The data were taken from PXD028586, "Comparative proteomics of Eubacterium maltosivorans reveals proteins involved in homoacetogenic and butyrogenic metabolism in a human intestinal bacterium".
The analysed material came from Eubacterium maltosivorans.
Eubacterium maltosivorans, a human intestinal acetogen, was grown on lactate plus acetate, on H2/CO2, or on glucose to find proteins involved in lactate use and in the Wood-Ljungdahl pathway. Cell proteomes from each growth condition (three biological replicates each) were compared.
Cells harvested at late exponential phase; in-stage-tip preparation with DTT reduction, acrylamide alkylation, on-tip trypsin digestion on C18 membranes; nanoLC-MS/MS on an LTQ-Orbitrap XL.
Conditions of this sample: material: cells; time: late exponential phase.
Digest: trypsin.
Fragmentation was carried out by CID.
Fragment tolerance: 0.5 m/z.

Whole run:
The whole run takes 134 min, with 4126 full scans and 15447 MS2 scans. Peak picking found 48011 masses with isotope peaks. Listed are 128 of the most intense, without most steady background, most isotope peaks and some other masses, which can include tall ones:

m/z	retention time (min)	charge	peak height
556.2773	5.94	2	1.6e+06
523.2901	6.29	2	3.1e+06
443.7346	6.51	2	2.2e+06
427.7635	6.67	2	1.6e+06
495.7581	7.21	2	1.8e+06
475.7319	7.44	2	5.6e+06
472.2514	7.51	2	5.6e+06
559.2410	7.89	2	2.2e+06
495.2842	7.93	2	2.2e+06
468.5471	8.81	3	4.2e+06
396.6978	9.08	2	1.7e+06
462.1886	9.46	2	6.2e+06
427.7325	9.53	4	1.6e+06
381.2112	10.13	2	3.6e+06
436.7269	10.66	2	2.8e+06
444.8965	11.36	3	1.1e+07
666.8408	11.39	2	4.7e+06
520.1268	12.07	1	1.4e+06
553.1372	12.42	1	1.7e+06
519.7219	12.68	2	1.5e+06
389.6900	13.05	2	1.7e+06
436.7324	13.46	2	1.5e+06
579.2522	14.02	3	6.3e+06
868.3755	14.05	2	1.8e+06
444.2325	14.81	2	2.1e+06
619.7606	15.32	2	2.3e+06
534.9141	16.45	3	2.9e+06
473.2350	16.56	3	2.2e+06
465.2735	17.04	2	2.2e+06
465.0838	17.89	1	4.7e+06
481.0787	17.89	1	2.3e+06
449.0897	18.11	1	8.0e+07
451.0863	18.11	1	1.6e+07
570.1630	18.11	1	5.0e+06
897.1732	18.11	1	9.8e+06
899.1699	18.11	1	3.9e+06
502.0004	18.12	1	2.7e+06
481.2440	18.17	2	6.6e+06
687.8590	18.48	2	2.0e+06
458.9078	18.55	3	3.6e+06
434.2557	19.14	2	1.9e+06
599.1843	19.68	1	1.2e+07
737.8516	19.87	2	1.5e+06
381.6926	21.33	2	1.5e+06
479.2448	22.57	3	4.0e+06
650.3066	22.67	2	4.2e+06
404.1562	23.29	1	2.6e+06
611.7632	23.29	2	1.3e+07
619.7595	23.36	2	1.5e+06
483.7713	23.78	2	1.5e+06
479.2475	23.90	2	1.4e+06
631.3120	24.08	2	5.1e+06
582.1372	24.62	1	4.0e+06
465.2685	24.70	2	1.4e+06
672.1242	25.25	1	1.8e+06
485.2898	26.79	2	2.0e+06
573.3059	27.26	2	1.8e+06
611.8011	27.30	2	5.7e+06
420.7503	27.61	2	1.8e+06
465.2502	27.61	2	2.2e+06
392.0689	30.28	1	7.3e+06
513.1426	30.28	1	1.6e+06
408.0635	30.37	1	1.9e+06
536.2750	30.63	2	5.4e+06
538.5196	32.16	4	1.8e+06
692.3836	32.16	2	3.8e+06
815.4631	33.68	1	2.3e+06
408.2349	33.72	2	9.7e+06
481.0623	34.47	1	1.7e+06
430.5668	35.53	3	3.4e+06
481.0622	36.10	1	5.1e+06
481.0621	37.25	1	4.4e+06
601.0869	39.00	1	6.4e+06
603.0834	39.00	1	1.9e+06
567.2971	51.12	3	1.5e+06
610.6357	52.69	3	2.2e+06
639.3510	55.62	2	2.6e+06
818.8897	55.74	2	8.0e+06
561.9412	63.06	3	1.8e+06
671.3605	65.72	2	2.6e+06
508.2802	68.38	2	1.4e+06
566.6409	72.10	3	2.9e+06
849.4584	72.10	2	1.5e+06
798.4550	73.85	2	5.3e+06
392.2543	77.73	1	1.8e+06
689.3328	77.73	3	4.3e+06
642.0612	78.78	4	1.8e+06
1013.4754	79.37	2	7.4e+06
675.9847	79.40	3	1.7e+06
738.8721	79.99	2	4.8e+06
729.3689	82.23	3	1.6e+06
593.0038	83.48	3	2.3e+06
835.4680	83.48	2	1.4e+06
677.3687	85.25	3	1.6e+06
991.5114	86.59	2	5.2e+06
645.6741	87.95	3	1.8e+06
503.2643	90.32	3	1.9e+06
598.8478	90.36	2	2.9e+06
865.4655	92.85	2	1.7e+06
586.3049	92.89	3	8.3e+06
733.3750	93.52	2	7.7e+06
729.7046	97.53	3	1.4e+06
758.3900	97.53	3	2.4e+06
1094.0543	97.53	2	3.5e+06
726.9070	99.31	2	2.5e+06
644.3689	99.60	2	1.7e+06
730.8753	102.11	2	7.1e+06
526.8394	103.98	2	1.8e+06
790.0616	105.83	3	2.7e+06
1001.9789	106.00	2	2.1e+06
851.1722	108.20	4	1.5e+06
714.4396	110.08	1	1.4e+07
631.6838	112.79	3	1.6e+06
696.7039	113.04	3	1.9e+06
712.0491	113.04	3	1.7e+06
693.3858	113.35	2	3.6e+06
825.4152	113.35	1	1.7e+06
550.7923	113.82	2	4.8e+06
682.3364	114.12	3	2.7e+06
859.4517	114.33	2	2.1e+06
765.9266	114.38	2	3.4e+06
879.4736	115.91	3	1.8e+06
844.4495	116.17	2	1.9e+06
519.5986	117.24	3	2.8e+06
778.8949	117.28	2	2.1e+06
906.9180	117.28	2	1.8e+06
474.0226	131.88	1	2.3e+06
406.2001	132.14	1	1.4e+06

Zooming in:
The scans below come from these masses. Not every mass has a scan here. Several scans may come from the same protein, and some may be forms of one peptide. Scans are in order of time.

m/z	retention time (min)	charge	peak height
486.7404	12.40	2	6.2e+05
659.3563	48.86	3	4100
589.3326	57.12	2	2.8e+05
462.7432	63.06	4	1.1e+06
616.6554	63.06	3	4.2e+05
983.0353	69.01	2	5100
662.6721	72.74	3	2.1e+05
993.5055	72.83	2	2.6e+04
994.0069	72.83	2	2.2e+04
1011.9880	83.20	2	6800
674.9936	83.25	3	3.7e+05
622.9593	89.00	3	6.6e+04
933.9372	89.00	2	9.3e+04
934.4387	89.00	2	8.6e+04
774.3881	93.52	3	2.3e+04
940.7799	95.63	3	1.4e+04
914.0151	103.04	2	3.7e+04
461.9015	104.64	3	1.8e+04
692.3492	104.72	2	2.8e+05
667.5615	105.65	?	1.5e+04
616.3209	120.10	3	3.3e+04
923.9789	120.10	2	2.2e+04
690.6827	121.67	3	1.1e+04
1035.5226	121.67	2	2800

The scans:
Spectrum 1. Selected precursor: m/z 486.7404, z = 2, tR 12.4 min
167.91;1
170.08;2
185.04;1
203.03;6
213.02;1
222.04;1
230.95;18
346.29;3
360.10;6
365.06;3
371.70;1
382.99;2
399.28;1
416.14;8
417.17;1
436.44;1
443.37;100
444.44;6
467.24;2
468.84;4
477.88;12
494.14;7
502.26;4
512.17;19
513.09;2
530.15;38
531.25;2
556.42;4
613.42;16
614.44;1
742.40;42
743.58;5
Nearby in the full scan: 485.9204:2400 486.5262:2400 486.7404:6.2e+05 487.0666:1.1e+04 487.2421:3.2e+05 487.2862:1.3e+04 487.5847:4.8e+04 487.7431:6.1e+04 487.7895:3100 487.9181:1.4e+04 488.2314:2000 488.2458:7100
Proposed peptides:
1) TEEGLPGNR - 0.99
Source protein: 2-methylserine hydroxymethyltransferase (mshmt, A0A4P9CBU7)
Labelled peaks: 346.29 -> y3 | 443.37 -> y4 | 556.42 -> y5 | 613.42 -> y6 | 742.40 -> y7 | 230.95 -> b2 | 360.10 -> b3 | 530.15 -> b5 | 512.17 -> b5-H2O | 203.03 -> a2 | 502.26 -> a5 | 477.88 -> parent-H2O^2 | 444.44 -> y4 isotope | 513.09 -> b5-H2O isotope | 531.25 -> b5 isotope | 614.44 -> y6 isotope | 743.58 -> y7 isotope

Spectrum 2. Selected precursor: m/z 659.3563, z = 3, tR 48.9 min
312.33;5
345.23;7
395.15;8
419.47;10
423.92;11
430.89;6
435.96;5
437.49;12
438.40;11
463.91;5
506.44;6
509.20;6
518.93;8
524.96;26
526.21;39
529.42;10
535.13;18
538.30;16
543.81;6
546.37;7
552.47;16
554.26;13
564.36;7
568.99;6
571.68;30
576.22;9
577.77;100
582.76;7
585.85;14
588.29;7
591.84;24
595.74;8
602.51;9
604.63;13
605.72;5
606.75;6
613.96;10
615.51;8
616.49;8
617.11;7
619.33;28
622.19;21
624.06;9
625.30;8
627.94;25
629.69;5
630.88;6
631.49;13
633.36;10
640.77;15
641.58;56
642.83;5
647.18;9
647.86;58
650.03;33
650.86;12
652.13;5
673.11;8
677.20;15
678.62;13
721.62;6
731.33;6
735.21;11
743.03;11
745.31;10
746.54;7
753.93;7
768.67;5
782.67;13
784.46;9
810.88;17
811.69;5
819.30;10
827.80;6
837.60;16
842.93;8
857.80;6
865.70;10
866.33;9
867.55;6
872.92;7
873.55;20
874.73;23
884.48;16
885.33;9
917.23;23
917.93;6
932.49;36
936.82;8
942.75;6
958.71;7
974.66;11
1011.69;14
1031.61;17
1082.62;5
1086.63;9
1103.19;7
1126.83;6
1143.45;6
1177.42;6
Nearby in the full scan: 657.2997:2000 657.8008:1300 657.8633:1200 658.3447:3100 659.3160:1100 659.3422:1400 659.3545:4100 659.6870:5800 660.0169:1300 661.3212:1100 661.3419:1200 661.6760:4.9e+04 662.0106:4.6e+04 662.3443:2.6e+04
Proposed peptides:
1) LDQGGHLTHGSPVNFLRK - 0.30
Source protein: 2-methylserine hydroxymethyltransferase (mshmt, A0A4P9CBU7), if the peptide is right
Labelled peaks: 873.55 -> y7 | 437.49 -> y7^2 | 577.77 -> y10^2 | 419.47 -> y11^3 | 810.88 -> y15^2 | 874.73 -> y16^2 | 552.47 -> b11^2 | 650.03 -> b13^2 | 837.60 -> b16^2 | 546.37 -> y4-NH3 | 641.58 -> b13-H2O^2

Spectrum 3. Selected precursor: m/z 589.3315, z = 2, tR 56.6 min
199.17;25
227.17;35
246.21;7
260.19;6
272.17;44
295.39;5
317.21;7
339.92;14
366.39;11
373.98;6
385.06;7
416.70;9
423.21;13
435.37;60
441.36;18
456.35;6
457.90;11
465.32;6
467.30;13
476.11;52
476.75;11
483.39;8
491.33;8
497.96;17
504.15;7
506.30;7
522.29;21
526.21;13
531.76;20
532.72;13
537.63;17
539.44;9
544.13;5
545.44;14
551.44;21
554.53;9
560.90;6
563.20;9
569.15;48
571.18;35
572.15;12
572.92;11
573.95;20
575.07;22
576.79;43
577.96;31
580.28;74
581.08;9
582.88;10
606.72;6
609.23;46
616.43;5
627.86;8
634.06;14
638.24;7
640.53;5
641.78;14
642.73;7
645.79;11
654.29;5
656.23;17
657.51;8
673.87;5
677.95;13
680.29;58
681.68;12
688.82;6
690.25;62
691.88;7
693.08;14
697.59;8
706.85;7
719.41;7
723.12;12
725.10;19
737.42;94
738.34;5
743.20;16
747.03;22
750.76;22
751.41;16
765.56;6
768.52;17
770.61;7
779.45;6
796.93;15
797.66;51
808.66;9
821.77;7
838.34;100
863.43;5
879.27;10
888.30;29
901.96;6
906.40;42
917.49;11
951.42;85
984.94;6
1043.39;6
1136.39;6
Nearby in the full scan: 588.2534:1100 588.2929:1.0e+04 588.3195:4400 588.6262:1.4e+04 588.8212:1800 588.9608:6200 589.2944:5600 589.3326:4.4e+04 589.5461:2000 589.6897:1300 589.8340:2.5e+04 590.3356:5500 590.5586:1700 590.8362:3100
Proposed peptides:
1) LLITGASSYPR - 0.99
Source protein: 2-methylserine hydroxymethyltransferase (mshmt, A0A4P9CBU7)
Labelled peaks: 272.17 -> y2 | 435.37 -> y3 | 522.29 -> y4 | 609.23 -> y5 | 680.29 -> y6 | 737.42 -> y7 | 838.34 -> y8 | 951.42 -> y9 | 476.11 -> y9^2 | 227.17 -> b2 | 441.36 -> b4 | 656.23 -> b7 | 906.40 -> b9 | 504.15 -> y4-H2O | 423.21 -> b4-H2O | 199.17 -> a2 | 580.28 -> parent-H2O^2 | 738.34 -> y7 isotope

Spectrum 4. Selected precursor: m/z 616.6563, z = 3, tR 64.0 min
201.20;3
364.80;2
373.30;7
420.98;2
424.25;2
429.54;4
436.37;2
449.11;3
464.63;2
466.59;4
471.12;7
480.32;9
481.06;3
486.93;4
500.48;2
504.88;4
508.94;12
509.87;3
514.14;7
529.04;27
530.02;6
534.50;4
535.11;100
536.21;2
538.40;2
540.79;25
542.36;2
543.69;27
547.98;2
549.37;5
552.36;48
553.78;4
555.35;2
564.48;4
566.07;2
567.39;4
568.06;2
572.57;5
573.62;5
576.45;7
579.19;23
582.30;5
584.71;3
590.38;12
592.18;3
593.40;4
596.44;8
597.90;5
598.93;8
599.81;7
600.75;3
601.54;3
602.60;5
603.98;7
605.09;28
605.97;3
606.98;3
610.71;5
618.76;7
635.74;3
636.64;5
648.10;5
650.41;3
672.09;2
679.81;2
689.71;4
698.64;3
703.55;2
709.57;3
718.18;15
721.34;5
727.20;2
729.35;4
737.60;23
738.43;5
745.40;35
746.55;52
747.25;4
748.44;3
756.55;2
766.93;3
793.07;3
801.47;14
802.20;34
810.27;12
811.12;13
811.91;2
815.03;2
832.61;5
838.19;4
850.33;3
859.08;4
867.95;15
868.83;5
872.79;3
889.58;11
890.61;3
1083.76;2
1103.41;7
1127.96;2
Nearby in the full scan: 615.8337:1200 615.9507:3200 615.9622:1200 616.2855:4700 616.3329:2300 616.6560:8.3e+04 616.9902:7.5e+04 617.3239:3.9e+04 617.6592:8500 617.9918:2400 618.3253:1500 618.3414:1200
Proposed peptides:
1) LDQGGHLTHGSPVNFLR - 0.99
Source protein: 2-methylserine hydroxymethyltransferase (mshmt, A0A4P9CBU7)
Labelled peaks: 549.37 -> y4 | 745.40 -> y6 | 889.58 -> y8 | 718.18 -> y13^2 | 746.55 -> y14^2 | 810.27 -> y15^2 | 540.79 -> y15^3 | 867.95 -> y16^2 | 579.19 -> y16^3 | 721.34 -> b7 | 480.32 -> b9^2 | 508.94 -> b10^2 | 1103.41 -> b11 | 552.36 -> b11^2 | 737.60 -> y14-H2O^2 | 801.47 -> y15-H2O^2 | 590.38 -> b6-H2O | 543.69 -> b11-NH3^2 or b11-H2O^2 | 890.61 -> y8 isotope

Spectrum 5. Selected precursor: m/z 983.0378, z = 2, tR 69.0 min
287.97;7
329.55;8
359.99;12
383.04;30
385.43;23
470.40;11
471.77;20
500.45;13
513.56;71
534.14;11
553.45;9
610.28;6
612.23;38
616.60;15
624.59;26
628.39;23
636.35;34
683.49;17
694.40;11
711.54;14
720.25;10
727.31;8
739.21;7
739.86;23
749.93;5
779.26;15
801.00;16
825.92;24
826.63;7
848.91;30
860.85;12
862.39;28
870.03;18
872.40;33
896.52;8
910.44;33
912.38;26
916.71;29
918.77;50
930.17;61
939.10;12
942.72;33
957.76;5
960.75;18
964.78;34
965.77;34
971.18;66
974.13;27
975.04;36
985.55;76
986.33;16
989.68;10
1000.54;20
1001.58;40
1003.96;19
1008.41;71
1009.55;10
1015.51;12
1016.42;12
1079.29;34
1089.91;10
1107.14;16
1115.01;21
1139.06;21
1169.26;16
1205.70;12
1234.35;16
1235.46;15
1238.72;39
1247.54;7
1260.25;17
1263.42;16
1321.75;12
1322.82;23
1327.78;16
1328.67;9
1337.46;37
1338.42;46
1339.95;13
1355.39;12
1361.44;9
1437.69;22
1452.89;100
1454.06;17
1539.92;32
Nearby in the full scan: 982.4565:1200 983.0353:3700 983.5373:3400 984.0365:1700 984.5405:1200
Proposed peptides:
1) IISGGTDNHIVMVDLRPK - 0.99
Source protein: 2-methylserine hydroxymethyltransferase (mshmt, A0A4P9CBU7)
Labelled peaks: 513.56 -> y4 | 628.39 -> y5 | 957.76 -> y8 | 1321.75 -> y11 | 826.63 -> y15^2 | 870.03 -> y16^2 | 1008.41 -> b10 | 1238.72 -> b12 | 1452.89 -> b14 | 610.28 -> y5-H2O | 727.31 -> y6 or b14^2 | 974.13 -> parent-H2O^2 | 1009.55 -> b10 isotope | 1454.06 -> b14 isotope

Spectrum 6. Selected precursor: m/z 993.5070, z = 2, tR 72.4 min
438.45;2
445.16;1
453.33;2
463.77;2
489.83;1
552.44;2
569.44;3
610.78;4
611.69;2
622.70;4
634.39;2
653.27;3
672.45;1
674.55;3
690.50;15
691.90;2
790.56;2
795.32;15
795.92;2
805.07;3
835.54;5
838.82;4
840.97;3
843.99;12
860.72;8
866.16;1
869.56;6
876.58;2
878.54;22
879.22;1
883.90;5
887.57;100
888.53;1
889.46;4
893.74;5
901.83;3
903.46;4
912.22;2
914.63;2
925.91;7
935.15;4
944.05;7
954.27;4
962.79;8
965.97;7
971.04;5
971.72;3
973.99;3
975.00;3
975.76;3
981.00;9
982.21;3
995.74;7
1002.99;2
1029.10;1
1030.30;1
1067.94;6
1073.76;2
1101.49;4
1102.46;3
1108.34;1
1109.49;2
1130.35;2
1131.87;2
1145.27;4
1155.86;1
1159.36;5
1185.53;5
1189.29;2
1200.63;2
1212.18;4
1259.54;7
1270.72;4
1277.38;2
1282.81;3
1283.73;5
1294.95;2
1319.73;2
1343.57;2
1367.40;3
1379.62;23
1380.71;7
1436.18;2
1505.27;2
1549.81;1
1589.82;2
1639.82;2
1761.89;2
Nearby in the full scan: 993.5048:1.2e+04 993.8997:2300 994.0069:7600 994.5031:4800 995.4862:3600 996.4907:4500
Proposed peptides:
1) VIPSPIPHC(+71.04)DFVSSSTTK - 0.99
Source protein: 2-methylserine hydroxymethyltransferase (mshmt, A0A4P9CBU7)
Labelled peaks: 1379.62 -> y12 | 690.50 -> y12^2 | 795.32 -> y14^2 | 887.57 -> y16^2 | 944.05 -> y17^2 | 878.54 -> y16-H2O^2 | 1259.54 -> b11-H2O | 1380.71 -> y12 isotope

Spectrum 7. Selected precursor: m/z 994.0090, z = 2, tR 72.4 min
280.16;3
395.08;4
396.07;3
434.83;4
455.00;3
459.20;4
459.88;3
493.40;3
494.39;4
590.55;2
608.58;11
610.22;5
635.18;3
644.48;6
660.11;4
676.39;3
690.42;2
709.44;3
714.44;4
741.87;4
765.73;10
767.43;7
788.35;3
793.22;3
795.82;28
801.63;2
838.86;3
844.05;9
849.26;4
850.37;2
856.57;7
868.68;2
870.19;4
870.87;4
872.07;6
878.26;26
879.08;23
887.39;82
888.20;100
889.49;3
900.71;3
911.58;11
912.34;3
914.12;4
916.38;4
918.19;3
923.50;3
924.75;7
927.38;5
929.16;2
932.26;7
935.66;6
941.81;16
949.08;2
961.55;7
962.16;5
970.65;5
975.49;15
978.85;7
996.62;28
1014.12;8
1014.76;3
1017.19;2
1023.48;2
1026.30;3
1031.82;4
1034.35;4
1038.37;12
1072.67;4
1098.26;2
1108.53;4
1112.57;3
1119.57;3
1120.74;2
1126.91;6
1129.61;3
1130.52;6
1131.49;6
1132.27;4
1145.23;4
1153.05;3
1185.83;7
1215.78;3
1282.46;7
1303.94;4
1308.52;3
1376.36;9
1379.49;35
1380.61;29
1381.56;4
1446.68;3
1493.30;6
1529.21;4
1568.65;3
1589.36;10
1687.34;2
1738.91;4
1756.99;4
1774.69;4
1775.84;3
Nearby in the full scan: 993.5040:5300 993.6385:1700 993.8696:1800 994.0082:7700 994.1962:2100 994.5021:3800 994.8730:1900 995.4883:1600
Proposed peptides:
1) VIPSPIPHC(+71.04)DFVSSSTTK as its M+1 isotope - 0.99
Source protein: 2-methylserine hydroxymethyltransferase (mshmt, A0A4P9CBU7)
Labelled peaks: 610.22 -> y6 | 1145.23 -> y10 | 1282.46 -> y11 | 1379.49 -> y12 | 1589.36 -> y14 | 795.82 -> y14^2 | 887.39 -> y16^2 | 1130.52 -> b10 | 1376.36 -> b12 | 878.26 -> y16-H2O^2 | 676.39 -> a7 | 1131.49 -> b10 isotope | 1380.61 -> y12 isotope

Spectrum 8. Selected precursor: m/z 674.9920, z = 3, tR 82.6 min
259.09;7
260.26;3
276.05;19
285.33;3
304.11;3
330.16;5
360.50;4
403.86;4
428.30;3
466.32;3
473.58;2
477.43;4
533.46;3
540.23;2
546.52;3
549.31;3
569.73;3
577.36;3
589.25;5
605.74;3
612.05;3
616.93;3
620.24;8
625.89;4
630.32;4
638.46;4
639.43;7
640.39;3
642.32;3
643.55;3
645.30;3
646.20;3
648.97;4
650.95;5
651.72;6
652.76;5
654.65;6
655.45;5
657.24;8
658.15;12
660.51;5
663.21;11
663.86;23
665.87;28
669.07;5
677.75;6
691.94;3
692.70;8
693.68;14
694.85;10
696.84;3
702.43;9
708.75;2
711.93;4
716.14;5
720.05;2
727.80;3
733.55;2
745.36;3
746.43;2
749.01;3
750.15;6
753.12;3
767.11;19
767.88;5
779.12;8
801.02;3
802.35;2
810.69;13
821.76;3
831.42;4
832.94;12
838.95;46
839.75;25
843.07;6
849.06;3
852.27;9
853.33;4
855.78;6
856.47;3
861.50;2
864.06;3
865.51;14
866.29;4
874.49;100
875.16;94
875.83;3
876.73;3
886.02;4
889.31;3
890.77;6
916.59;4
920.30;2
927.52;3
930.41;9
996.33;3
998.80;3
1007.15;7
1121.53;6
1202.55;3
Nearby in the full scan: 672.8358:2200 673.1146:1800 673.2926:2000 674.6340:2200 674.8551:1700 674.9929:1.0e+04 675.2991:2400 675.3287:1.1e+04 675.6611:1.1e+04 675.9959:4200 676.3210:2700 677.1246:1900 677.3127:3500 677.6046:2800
Proposed peptides:
1) FQAGSEQADAIESLAC(+71.04)RR - 0.90
Source protein: 2-methylserine hydroxymethyltransferase (mshmt, A0A4P9CBU7)
Labelled peaks: 702.43 -> y12^2 | 767.11 -> y13^2 | 810.69 -> y14^2 | 838.95 -> y15^2 | 874.49 -> y16^2 | 276.05 -> b2 | 620.24 -> b6 | 865.51 -> y16-H2O^2 | 693.68 -> y12-H2O^2 or y12-NH3^2

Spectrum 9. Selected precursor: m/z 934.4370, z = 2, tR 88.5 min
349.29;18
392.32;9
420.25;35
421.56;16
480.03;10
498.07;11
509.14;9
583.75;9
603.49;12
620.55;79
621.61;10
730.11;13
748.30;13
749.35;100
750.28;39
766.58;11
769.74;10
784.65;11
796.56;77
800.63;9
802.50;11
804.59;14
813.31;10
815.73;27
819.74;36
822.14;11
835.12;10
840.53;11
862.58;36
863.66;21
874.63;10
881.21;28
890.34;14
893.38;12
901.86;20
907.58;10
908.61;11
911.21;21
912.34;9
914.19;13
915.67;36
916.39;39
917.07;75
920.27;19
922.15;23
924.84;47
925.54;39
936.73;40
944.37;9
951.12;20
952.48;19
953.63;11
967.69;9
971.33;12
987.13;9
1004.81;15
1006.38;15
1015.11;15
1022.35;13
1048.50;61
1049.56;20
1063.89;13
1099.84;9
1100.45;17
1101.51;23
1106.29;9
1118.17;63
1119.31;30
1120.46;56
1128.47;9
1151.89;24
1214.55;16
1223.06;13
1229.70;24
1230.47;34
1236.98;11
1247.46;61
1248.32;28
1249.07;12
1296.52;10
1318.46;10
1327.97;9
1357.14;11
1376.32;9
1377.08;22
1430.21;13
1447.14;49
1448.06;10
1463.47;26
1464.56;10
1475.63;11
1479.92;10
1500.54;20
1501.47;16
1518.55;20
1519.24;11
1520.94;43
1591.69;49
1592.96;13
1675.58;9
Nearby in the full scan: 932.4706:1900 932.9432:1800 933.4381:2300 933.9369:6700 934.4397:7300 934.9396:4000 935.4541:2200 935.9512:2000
Proposed peptides:
1) FQAGSEQADAIESLAC(+71.04)R as its M+1 isotope - 0.90
Source protein: 2-methylserine hydroxymethyltransferase (mshmt, A0A4P9CBU7)
Labelled peaks: 349.29 -> y2 | 420.25 -> y3 | 749.35 -> y6 | 862.58 -> y7 | 1048.50 -> y9 | 1463.47 -> y13 | 1520.94 -> y14 | 1591.69 -> y15 | 796.56 -> y15^2 | 748.30 -> b7 | 1518.55 -> b15 | 1100.45 -> b11-H2O | 620.55 -> y5 or b6 | 916.39 -> b9-H2O or y8-NH3 | 1101.51 -> b11-NH3 or y10-H2O | 1247.46 -> y11 or b12 | 924.84 -> parent-H2O^2 | 750.28 -> y6 isotope | 863.66 -> y7 isotope | 1049.56 -> y9 isotope | 1464.56 -> y13 isotope

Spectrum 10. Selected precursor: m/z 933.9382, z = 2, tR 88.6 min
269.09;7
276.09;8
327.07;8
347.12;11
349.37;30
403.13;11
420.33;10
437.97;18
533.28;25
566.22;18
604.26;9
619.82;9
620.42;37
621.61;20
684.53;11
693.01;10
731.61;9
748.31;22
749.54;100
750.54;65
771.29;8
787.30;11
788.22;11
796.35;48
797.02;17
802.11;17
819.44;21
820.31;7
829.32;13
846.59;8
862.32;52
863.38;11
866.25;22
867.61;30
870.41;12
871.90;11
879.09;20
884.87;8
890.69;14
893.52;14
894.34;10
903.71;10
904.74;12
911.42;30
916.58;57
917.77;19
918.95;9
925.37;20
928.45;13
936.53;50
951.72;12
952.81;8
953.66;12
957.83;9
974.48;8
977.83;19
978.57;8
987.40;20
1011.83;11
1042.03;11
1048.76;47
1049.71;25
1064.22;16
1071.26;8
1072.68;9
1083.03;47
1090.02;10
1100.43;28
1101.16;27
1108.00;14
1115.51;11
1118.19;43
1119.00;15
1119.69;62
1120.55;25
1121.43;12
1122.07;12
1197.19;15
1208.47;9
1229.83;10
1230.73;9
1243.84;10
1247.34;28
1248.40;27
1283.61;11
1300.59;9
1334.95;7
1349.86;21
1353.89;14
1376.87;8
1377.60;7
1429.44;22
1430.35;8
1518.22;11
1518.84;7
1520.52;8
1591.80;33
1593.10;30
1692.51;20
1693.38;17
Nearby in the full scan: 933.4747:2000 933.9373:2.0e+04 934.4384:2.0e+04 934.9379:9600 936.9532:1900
Proposed peptides:
1) FQAGSEQADAIESLAC(+71.04)R - 0.99
Source protein: 2-methylserine hydroxymethyltransferase (mshmt, A0A4P9CBU7)
Labelled peaks: 349.37 -> y2 | 420.33 -> y3 | 533.28 -> y4 | 749.54 -> y6 | 862.32 -> y7 | 1048.76 -> y9 | 1119.69 -> y10 | 1376.87 -> y12 | 1591.80 -> y15 | 796.35 -> y15^2 | 276.09 -> b2 | 347.12 -> b3 | 748.31 -> b7 | 819.44 -> b8 | 1334.95 -> b13 | 1518.84 -> b15 | 987.40 -> b10-H2O | 620.42 -> y5 or b6 | 916.58 -> b9-H2O or y8-NH3 | 820.31 -> b8 isotope | 863.38 -> y7 isotope | 1049.71 -> y9 isotope | 1120.55 -> y10 isotope

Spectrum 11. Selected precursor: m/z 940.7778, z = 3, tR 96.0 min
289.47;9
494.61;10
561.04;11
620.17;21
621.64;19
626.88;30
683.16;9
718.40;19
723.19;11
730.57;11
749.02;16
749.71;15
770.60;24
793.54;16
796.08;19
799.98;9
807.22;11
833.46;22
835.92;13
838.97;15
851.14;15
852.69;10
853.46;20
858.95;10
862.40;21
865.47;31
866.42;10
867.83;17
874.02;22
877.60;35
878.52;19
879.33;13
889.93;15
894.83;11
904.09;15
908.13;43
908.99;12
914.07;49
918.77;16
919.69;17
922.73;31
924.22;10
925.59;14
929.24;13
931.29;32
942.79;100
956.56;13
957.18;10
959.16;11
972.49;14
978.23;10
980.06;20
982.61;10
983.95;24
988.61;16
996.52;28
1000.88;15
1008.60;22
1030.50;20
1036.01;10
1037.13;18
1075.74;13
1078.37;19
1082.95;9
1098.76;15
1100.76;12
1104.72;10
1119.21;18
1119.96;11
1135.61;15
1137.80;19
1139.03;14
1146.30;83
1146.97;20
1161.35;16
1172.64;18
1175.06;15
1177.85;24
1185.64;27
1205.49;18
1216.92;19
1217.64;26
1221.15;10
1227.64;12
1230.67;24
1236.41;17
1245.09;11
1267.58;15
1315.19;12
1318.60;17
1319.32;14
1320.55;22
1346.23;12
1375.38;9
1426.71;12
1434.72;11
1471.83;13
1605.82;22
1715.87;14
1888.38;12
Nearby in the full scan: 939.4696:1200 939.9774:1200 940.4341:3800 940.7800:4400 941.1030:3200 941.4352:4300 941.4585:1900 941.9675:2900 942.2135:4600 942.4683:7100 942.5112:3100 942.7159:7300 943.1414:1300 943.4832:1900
Proposed peptides:
1) TEEGLPGNRFQAGSEQADAIESLAC(+71.04)R - 0.65
Source protein: 2-methylserine hydroxymethyltransferase (mshmt, A0A4P9CBU7), if the peptide is right
Labelled peaks: 620.17 -> y5 | 862.40 -> y7 | 1146.30 -> y21^2 | 980.06 -> b19^2 | 1100.76 -> b21^2 | 1236.41 -> b24^2 | 877.60 -> b17-H2O^2 | 1135.61 -> b22-H2O^2 | 1227.64 -> b24-H2O^2 | 723.19 -> b14^2 or y13-H2O^2

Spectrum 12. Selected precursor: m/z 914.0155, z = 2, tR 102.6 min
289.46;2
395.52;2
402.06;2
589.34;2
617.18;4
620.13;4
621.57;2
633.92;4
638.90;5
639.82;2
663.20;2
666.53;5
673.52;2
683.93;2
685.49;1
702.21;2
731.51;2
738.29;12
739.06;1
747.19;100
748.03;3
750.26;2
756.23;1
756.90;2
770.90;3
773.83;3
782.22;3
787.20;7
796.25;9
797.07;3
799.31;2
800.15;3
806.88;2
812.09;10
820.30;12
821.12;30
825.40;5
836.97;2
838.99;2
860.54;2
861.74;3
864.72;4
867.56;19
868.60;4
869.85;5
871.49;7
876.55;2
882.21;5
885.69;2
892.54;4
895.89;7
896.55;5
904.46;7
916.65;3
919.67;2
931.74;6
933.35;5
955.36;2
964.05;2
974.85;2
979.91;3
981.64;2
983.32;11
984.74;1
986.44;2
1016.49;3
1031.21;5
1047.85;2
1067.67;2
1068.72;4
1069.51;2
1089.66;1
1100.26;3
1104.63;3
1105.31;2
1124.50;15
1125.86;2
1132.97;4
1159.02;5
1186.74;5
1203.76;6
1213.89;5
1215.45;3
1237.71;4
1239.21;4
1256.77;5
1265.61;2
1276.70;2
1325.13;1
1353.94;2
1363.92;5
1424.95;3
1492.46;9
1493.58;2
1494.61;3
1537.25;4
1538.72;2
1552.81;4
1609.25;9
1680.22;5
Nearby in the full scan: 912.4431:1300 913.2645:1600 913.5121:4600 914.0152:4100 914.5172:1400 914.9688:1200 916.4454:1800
Proposed peptides:
1) SVFPGTLGSIHLNTIAAK as its M+1 isotope - 0.99
Source protein: 2-methylserine hydroxymethyltransferase (mshmt, A0A4P9CBU7)
Labelled peaks: 867.56 -> y8 | 1067.67 -> y10 | 1124.50 -> y11 | 1237.71 -> y12 | 747.19 -> y15^2 | 820.30 -> y16^2 | 1424.95 -> b14 | 1609.25 -> b16 | 738.29 -> y15-H2O^2 | 796.25 -> b16-H2O^2 | 731.51 -> a8 | 868.60 -> y8 isotope

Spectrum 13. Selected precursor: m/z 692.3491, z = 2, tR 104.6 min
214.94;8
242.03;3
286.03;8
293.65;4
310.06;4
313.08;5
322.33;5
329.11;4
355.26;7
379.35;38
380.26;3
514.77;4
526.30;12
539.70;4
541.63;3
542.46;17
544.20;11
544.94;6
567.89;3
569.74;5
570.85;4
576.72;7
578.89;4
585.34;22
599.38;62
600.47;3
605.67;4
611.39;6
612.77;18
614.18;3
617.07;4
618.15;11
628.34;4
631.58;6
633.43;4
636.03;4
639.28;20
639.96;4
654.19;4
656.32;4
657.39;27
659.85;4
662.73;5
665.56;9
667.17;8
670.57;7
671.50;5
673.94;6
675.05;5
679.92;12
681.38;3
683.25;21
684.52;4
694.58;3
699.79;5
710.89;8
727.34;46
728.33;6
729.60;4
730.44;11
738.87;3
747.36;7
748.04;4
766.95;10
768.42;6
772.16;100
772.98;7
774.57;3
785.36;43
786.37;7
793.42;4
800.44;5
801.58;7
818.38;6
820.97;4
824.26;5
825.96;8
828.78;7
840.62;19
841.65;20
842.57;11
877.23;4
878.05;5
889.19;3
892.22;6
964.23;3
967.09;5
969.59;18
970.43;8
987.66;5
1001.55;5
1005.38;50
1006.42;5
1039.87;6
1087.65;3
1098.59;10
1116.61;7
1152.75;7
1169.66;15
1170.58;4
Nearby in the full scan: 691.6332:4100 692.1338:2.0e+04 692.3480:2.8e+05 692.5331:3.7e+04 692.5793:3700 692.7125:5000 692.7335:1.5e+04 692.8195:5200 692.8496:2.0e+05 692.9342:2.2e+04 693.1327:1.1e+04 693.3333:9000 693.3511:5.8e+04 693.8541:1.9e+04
Proposed peptides:
1) TLAEELQGYGFR - 0.99
Source protein: 2-methylserine hydroxymethyltransferase (mshmt, A0A4P9CBU7)
Labelled peaks: 322.33 -> y2 | 379.35 -> y3 | 542.46 -> y4 | 599.38 -> y5 | 727.34 -> y6 | 840.62 -> y7 | 969.59 -> y8 | 1098.59 -> y9 | 1169.66 -> y10 | 585.34 -> y10^2 | 544.20 -> b5 | 657.39 -> b6 | 785.36 -> b7 | 1005.38 -> b9 | 526.30 -> b5-H2O | 639.28 -> b6-H2O | 768.42 -> b7-NH3 | 683.25 -> parent-H2O^2 | 380.26 -> y3 isotope | 600.47 -> y5 isotope | 728.33 -> y6 isotope | 786.37 -> b7 isotope | 970.43 -> y8 isotope | 1006.42 -> b9 isotope | 1170.58 -> y10 isotope

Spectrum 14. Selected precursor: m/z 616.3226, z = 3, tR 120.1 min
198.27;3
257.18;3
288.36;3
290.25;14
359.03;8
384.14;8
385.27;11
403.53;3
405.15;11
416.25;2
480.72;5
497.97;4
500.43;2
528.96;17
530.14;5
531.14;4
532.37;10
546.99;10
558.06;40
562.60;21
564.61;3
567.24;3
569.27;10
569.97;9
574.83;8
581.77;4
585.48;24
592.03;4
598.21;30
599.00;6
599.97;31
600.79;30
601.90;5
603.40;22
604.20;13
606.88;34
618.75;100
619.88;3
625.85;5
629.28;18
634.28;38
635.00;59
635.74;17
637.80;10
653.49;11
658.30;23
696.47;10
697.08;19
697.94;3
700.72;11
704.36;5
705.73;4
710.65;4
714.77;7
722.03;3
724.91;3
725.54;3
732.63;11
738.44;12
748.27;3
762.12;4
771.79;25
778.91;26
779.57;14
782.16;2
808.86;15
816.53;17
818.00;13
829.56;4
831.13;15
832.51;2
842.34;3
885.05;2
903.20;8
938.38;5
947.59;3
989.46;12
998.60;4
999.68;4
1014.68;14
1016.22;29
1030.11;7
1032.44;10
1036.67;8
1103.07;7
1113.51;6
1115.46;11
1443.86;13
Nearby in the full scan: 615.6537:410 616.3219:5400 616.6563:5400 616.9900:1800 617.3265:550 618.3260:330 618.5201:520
Proposed peptides:
1) VLDPEVYSIVEAELDR - 0.99
Source protein: 2-methylserine hydroxymethyltransferase (mshmt, A0A4P9CBU7)
Labelled peaks: 290.25 -> y2 | 532.37 -> y4 | 603.40 -> y5 | 416.25 -> y7^2 | 598.21 -> y10^2 | 818.00 -> y14^2 | 653.49 -> b6 | 816.53 -> b7 | 558.06 -> b10^2 | 658.30 -> b12^2 | 779.57 -> b14^2 | 385.27 -> y3-H2O | 998.60 -> b9-H2O

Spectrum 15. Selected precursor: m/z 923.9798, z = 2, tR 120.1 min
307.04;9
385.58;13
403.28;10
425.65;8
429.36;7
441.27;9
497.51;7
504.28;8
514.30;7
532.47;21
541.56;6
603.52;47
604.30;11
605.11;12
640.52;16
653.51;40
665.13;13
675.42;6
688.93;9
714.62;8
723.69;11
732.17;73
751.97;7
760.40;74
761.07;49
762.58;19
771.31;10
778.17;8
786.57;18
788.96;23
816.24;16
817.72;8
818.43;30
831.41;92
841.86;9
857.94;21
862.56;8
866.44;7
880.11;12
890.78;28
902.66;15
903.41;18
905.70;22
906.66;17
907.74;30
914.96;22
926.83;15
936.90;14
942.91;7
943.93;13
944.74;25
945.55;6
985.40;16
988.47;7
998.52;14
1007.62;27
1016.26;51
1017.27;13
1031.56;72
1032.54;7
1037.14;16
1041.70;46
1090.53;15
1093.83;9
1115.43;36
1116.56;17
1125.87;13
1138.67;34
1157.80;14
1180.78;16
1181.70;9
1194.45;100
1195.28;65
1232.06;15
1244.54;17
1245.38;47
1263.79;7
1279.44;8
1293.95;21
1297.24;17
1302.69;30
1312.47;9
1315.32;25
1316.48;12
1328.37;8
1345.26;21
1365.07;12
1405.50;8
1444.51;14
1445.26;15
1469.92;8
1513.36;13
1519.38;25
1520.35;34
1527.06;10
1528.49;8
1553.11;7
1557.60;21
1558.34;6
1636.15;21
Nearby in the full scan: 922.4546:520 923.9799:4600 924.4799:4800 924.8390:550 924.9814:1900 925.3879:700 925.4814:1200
Same neutral mass as scan 14, in a different charge state and at about the same time. Shared peaks include scan 14's b6, b7 and y14^2.
Proposed peptides:
1) VLDPEVYSIVEAELDR - 0.99
Source protein: 2-methylserine hydroxymethyltransferase (mshmt, A0A4P9CBU7)
Labelled peaks: 403.28 -> y3 | 732.17 -> y6 | 831.41 -> y7 | 1031.56 -> y9 | 1194.45 -> y10 | 1519.38 -> y13 | 760.40 -> y13^2 | 817.72 -> y14^2 | 653.51 -> b6 | 816.24 -> b7 | 903.41 -> b8 | 1016.26 -> b9 | 1115.43 -> b10 | 1244.54 -> b11 | 1444.51 -> b13 | 1557.60 -> b14 | 514.30 -> y4-H2O | 1405.50 -> y12-NH3 | 998.52 -> b9-H2O | 988.47 -> a9 | 914.96 -> parent-H2O^2 | 1017.27 -> b9 isotope | 1032.54 -> y9 isotope | 1116.56 -> b10 isotope | 1195.28 -> y10 isotope

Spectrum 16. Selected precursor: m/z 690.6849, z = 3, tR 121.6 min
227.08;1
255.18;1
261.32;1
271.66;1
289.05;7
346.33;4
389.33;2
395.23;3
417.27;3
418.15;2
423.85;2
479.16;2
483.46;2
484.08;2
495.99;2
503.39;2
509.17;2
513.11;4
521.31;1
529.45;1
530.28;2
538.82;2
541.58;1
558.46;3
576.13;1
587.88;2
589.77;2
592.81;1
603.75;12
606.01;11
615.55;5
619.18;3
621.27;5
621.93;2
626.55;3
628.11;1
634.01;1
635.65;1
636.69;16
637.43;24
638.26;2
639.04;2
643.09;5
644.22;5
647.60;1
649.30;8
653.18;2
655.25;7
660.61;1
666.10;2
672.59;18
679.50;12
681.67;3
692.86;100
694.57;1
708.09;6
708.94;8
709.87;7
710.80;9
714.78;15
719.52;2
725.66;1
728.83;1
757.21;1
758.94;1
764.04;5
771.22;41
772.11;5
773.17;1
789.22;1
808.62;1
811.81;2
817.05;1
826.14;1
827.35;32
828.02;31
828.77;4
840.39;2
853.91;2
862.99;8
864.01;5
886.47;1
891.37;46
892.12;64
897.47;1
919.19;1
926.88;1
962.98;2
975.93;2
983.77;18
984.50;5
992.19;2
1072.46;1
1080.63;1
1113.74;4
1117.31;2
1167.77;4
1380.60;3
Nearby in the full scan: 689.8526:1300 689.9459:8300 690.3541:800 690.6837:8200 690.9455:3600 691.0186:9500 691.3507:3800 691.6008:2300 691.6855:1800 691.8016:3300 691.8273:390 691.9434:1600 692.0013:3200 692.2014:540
Proposed peptides:
1) NC(+71.04)GAILMNDMAHIAGLVGAK - 0.99
Source protein: 2-methylserine hydroxymethyltransferase (mshmt, A0A4P9CBU7)
Labelled peaks: 615.55 -> y7 | 714.78 -> y14^2 | 771.22 -> y15^2 | 827.35 -> y16^2 | 862.99 -> y17^2 | 891.37 -> y18^2 | 289.05 -> b2 | 417.27 -> b4 | 530.28 -> b5 | 603.75 -> b11^2 | 764.04 -> b14^2 | 513.11 -> b5-NH3

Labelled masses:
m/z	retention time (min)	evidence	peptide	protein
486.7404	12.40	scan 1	TEEGLPGNR	mshmt
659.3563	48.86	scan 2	LDQGGHLTHGSPVNFLRK (only a guess)	mshmt, if the peptide is right
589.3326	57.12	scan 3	LLITGASSYPR	mshmt
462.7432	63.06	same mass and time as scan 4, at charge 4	LDQGGHLTHGSPVNFLR	mshmt
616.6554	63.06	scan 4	LDQGGHLTHGSPVNFLR	mshmt
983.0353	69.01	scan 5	IISGGTDNHIVMVDLRPK	mshmt
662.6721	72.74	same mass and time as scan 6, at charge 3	VIPSPIPHC(+71.04)DFVSSSTTK	mshmt
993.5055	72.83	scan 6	VIPSPIPHC(+71.04)DFVSSSTTK	mshmt
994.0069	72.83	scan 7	VIPSPIPHC(+71.04)DFVSSSTTK as its M+1 isotope	mshmt
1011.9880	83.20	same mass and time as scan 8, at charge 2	FQAGSEQADAIESLAC(+71.04)RR	mshmt
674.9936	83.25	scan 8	FQAGSEQADAIESLAC(+71.04)RR	mshmt
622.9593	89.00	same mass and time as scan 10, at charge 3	FQAGSEQADAIESLAC(+71.04)R	mshmt
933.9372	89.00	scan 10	FQAGSEQADAIESLAC(+71.04)R	mshmt
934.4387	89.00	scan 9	FQAGSEQADAIESLAC(+71.04)R as its M+1 isotope	mshmt
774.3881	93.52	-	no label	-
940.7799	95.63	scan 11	TEEGLPGNRFQAGSEQADAIESLAC(+71.04)R (uncertain)	mshmt, if the peptide is right
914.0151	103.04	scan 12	SVFPGTLGSIHLNTIAAK as its M+1 isotope	mshmt
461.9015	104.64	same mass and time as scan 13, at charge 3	TLAEELQGYGFR	mshmt
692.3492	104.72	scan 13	TLAEELQGYGFR	mshmt
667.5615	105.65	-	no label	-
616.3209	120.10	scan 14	VLDPEVYSIVEAELDR	mshmt
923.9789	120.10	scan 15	VLDPEVYSIVEAELDR	mshmt
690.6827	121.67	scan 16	NC(+71.04)GAILMNDMAHIAGLVGAK	mshmt
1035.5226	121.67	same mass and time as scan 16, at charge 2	NC(+71.04)GAILMNDMAHIAGLVGAK	mshmt

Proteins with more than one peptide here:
- Scans 1, 3, 4, 5, 6, 7, 8, 9, 10, 12, 13, 14, 15 and 16: 11 peptides of 2-methylserine hydroxymethyltransferase (mshmt, A0A4P9CBU7). These scans cover residues 7-22, 52-78, 118-134, 167-177, 190-227, 250-267 and 292-321 of its 418 residues. Scans 2 and 11 may belong here too.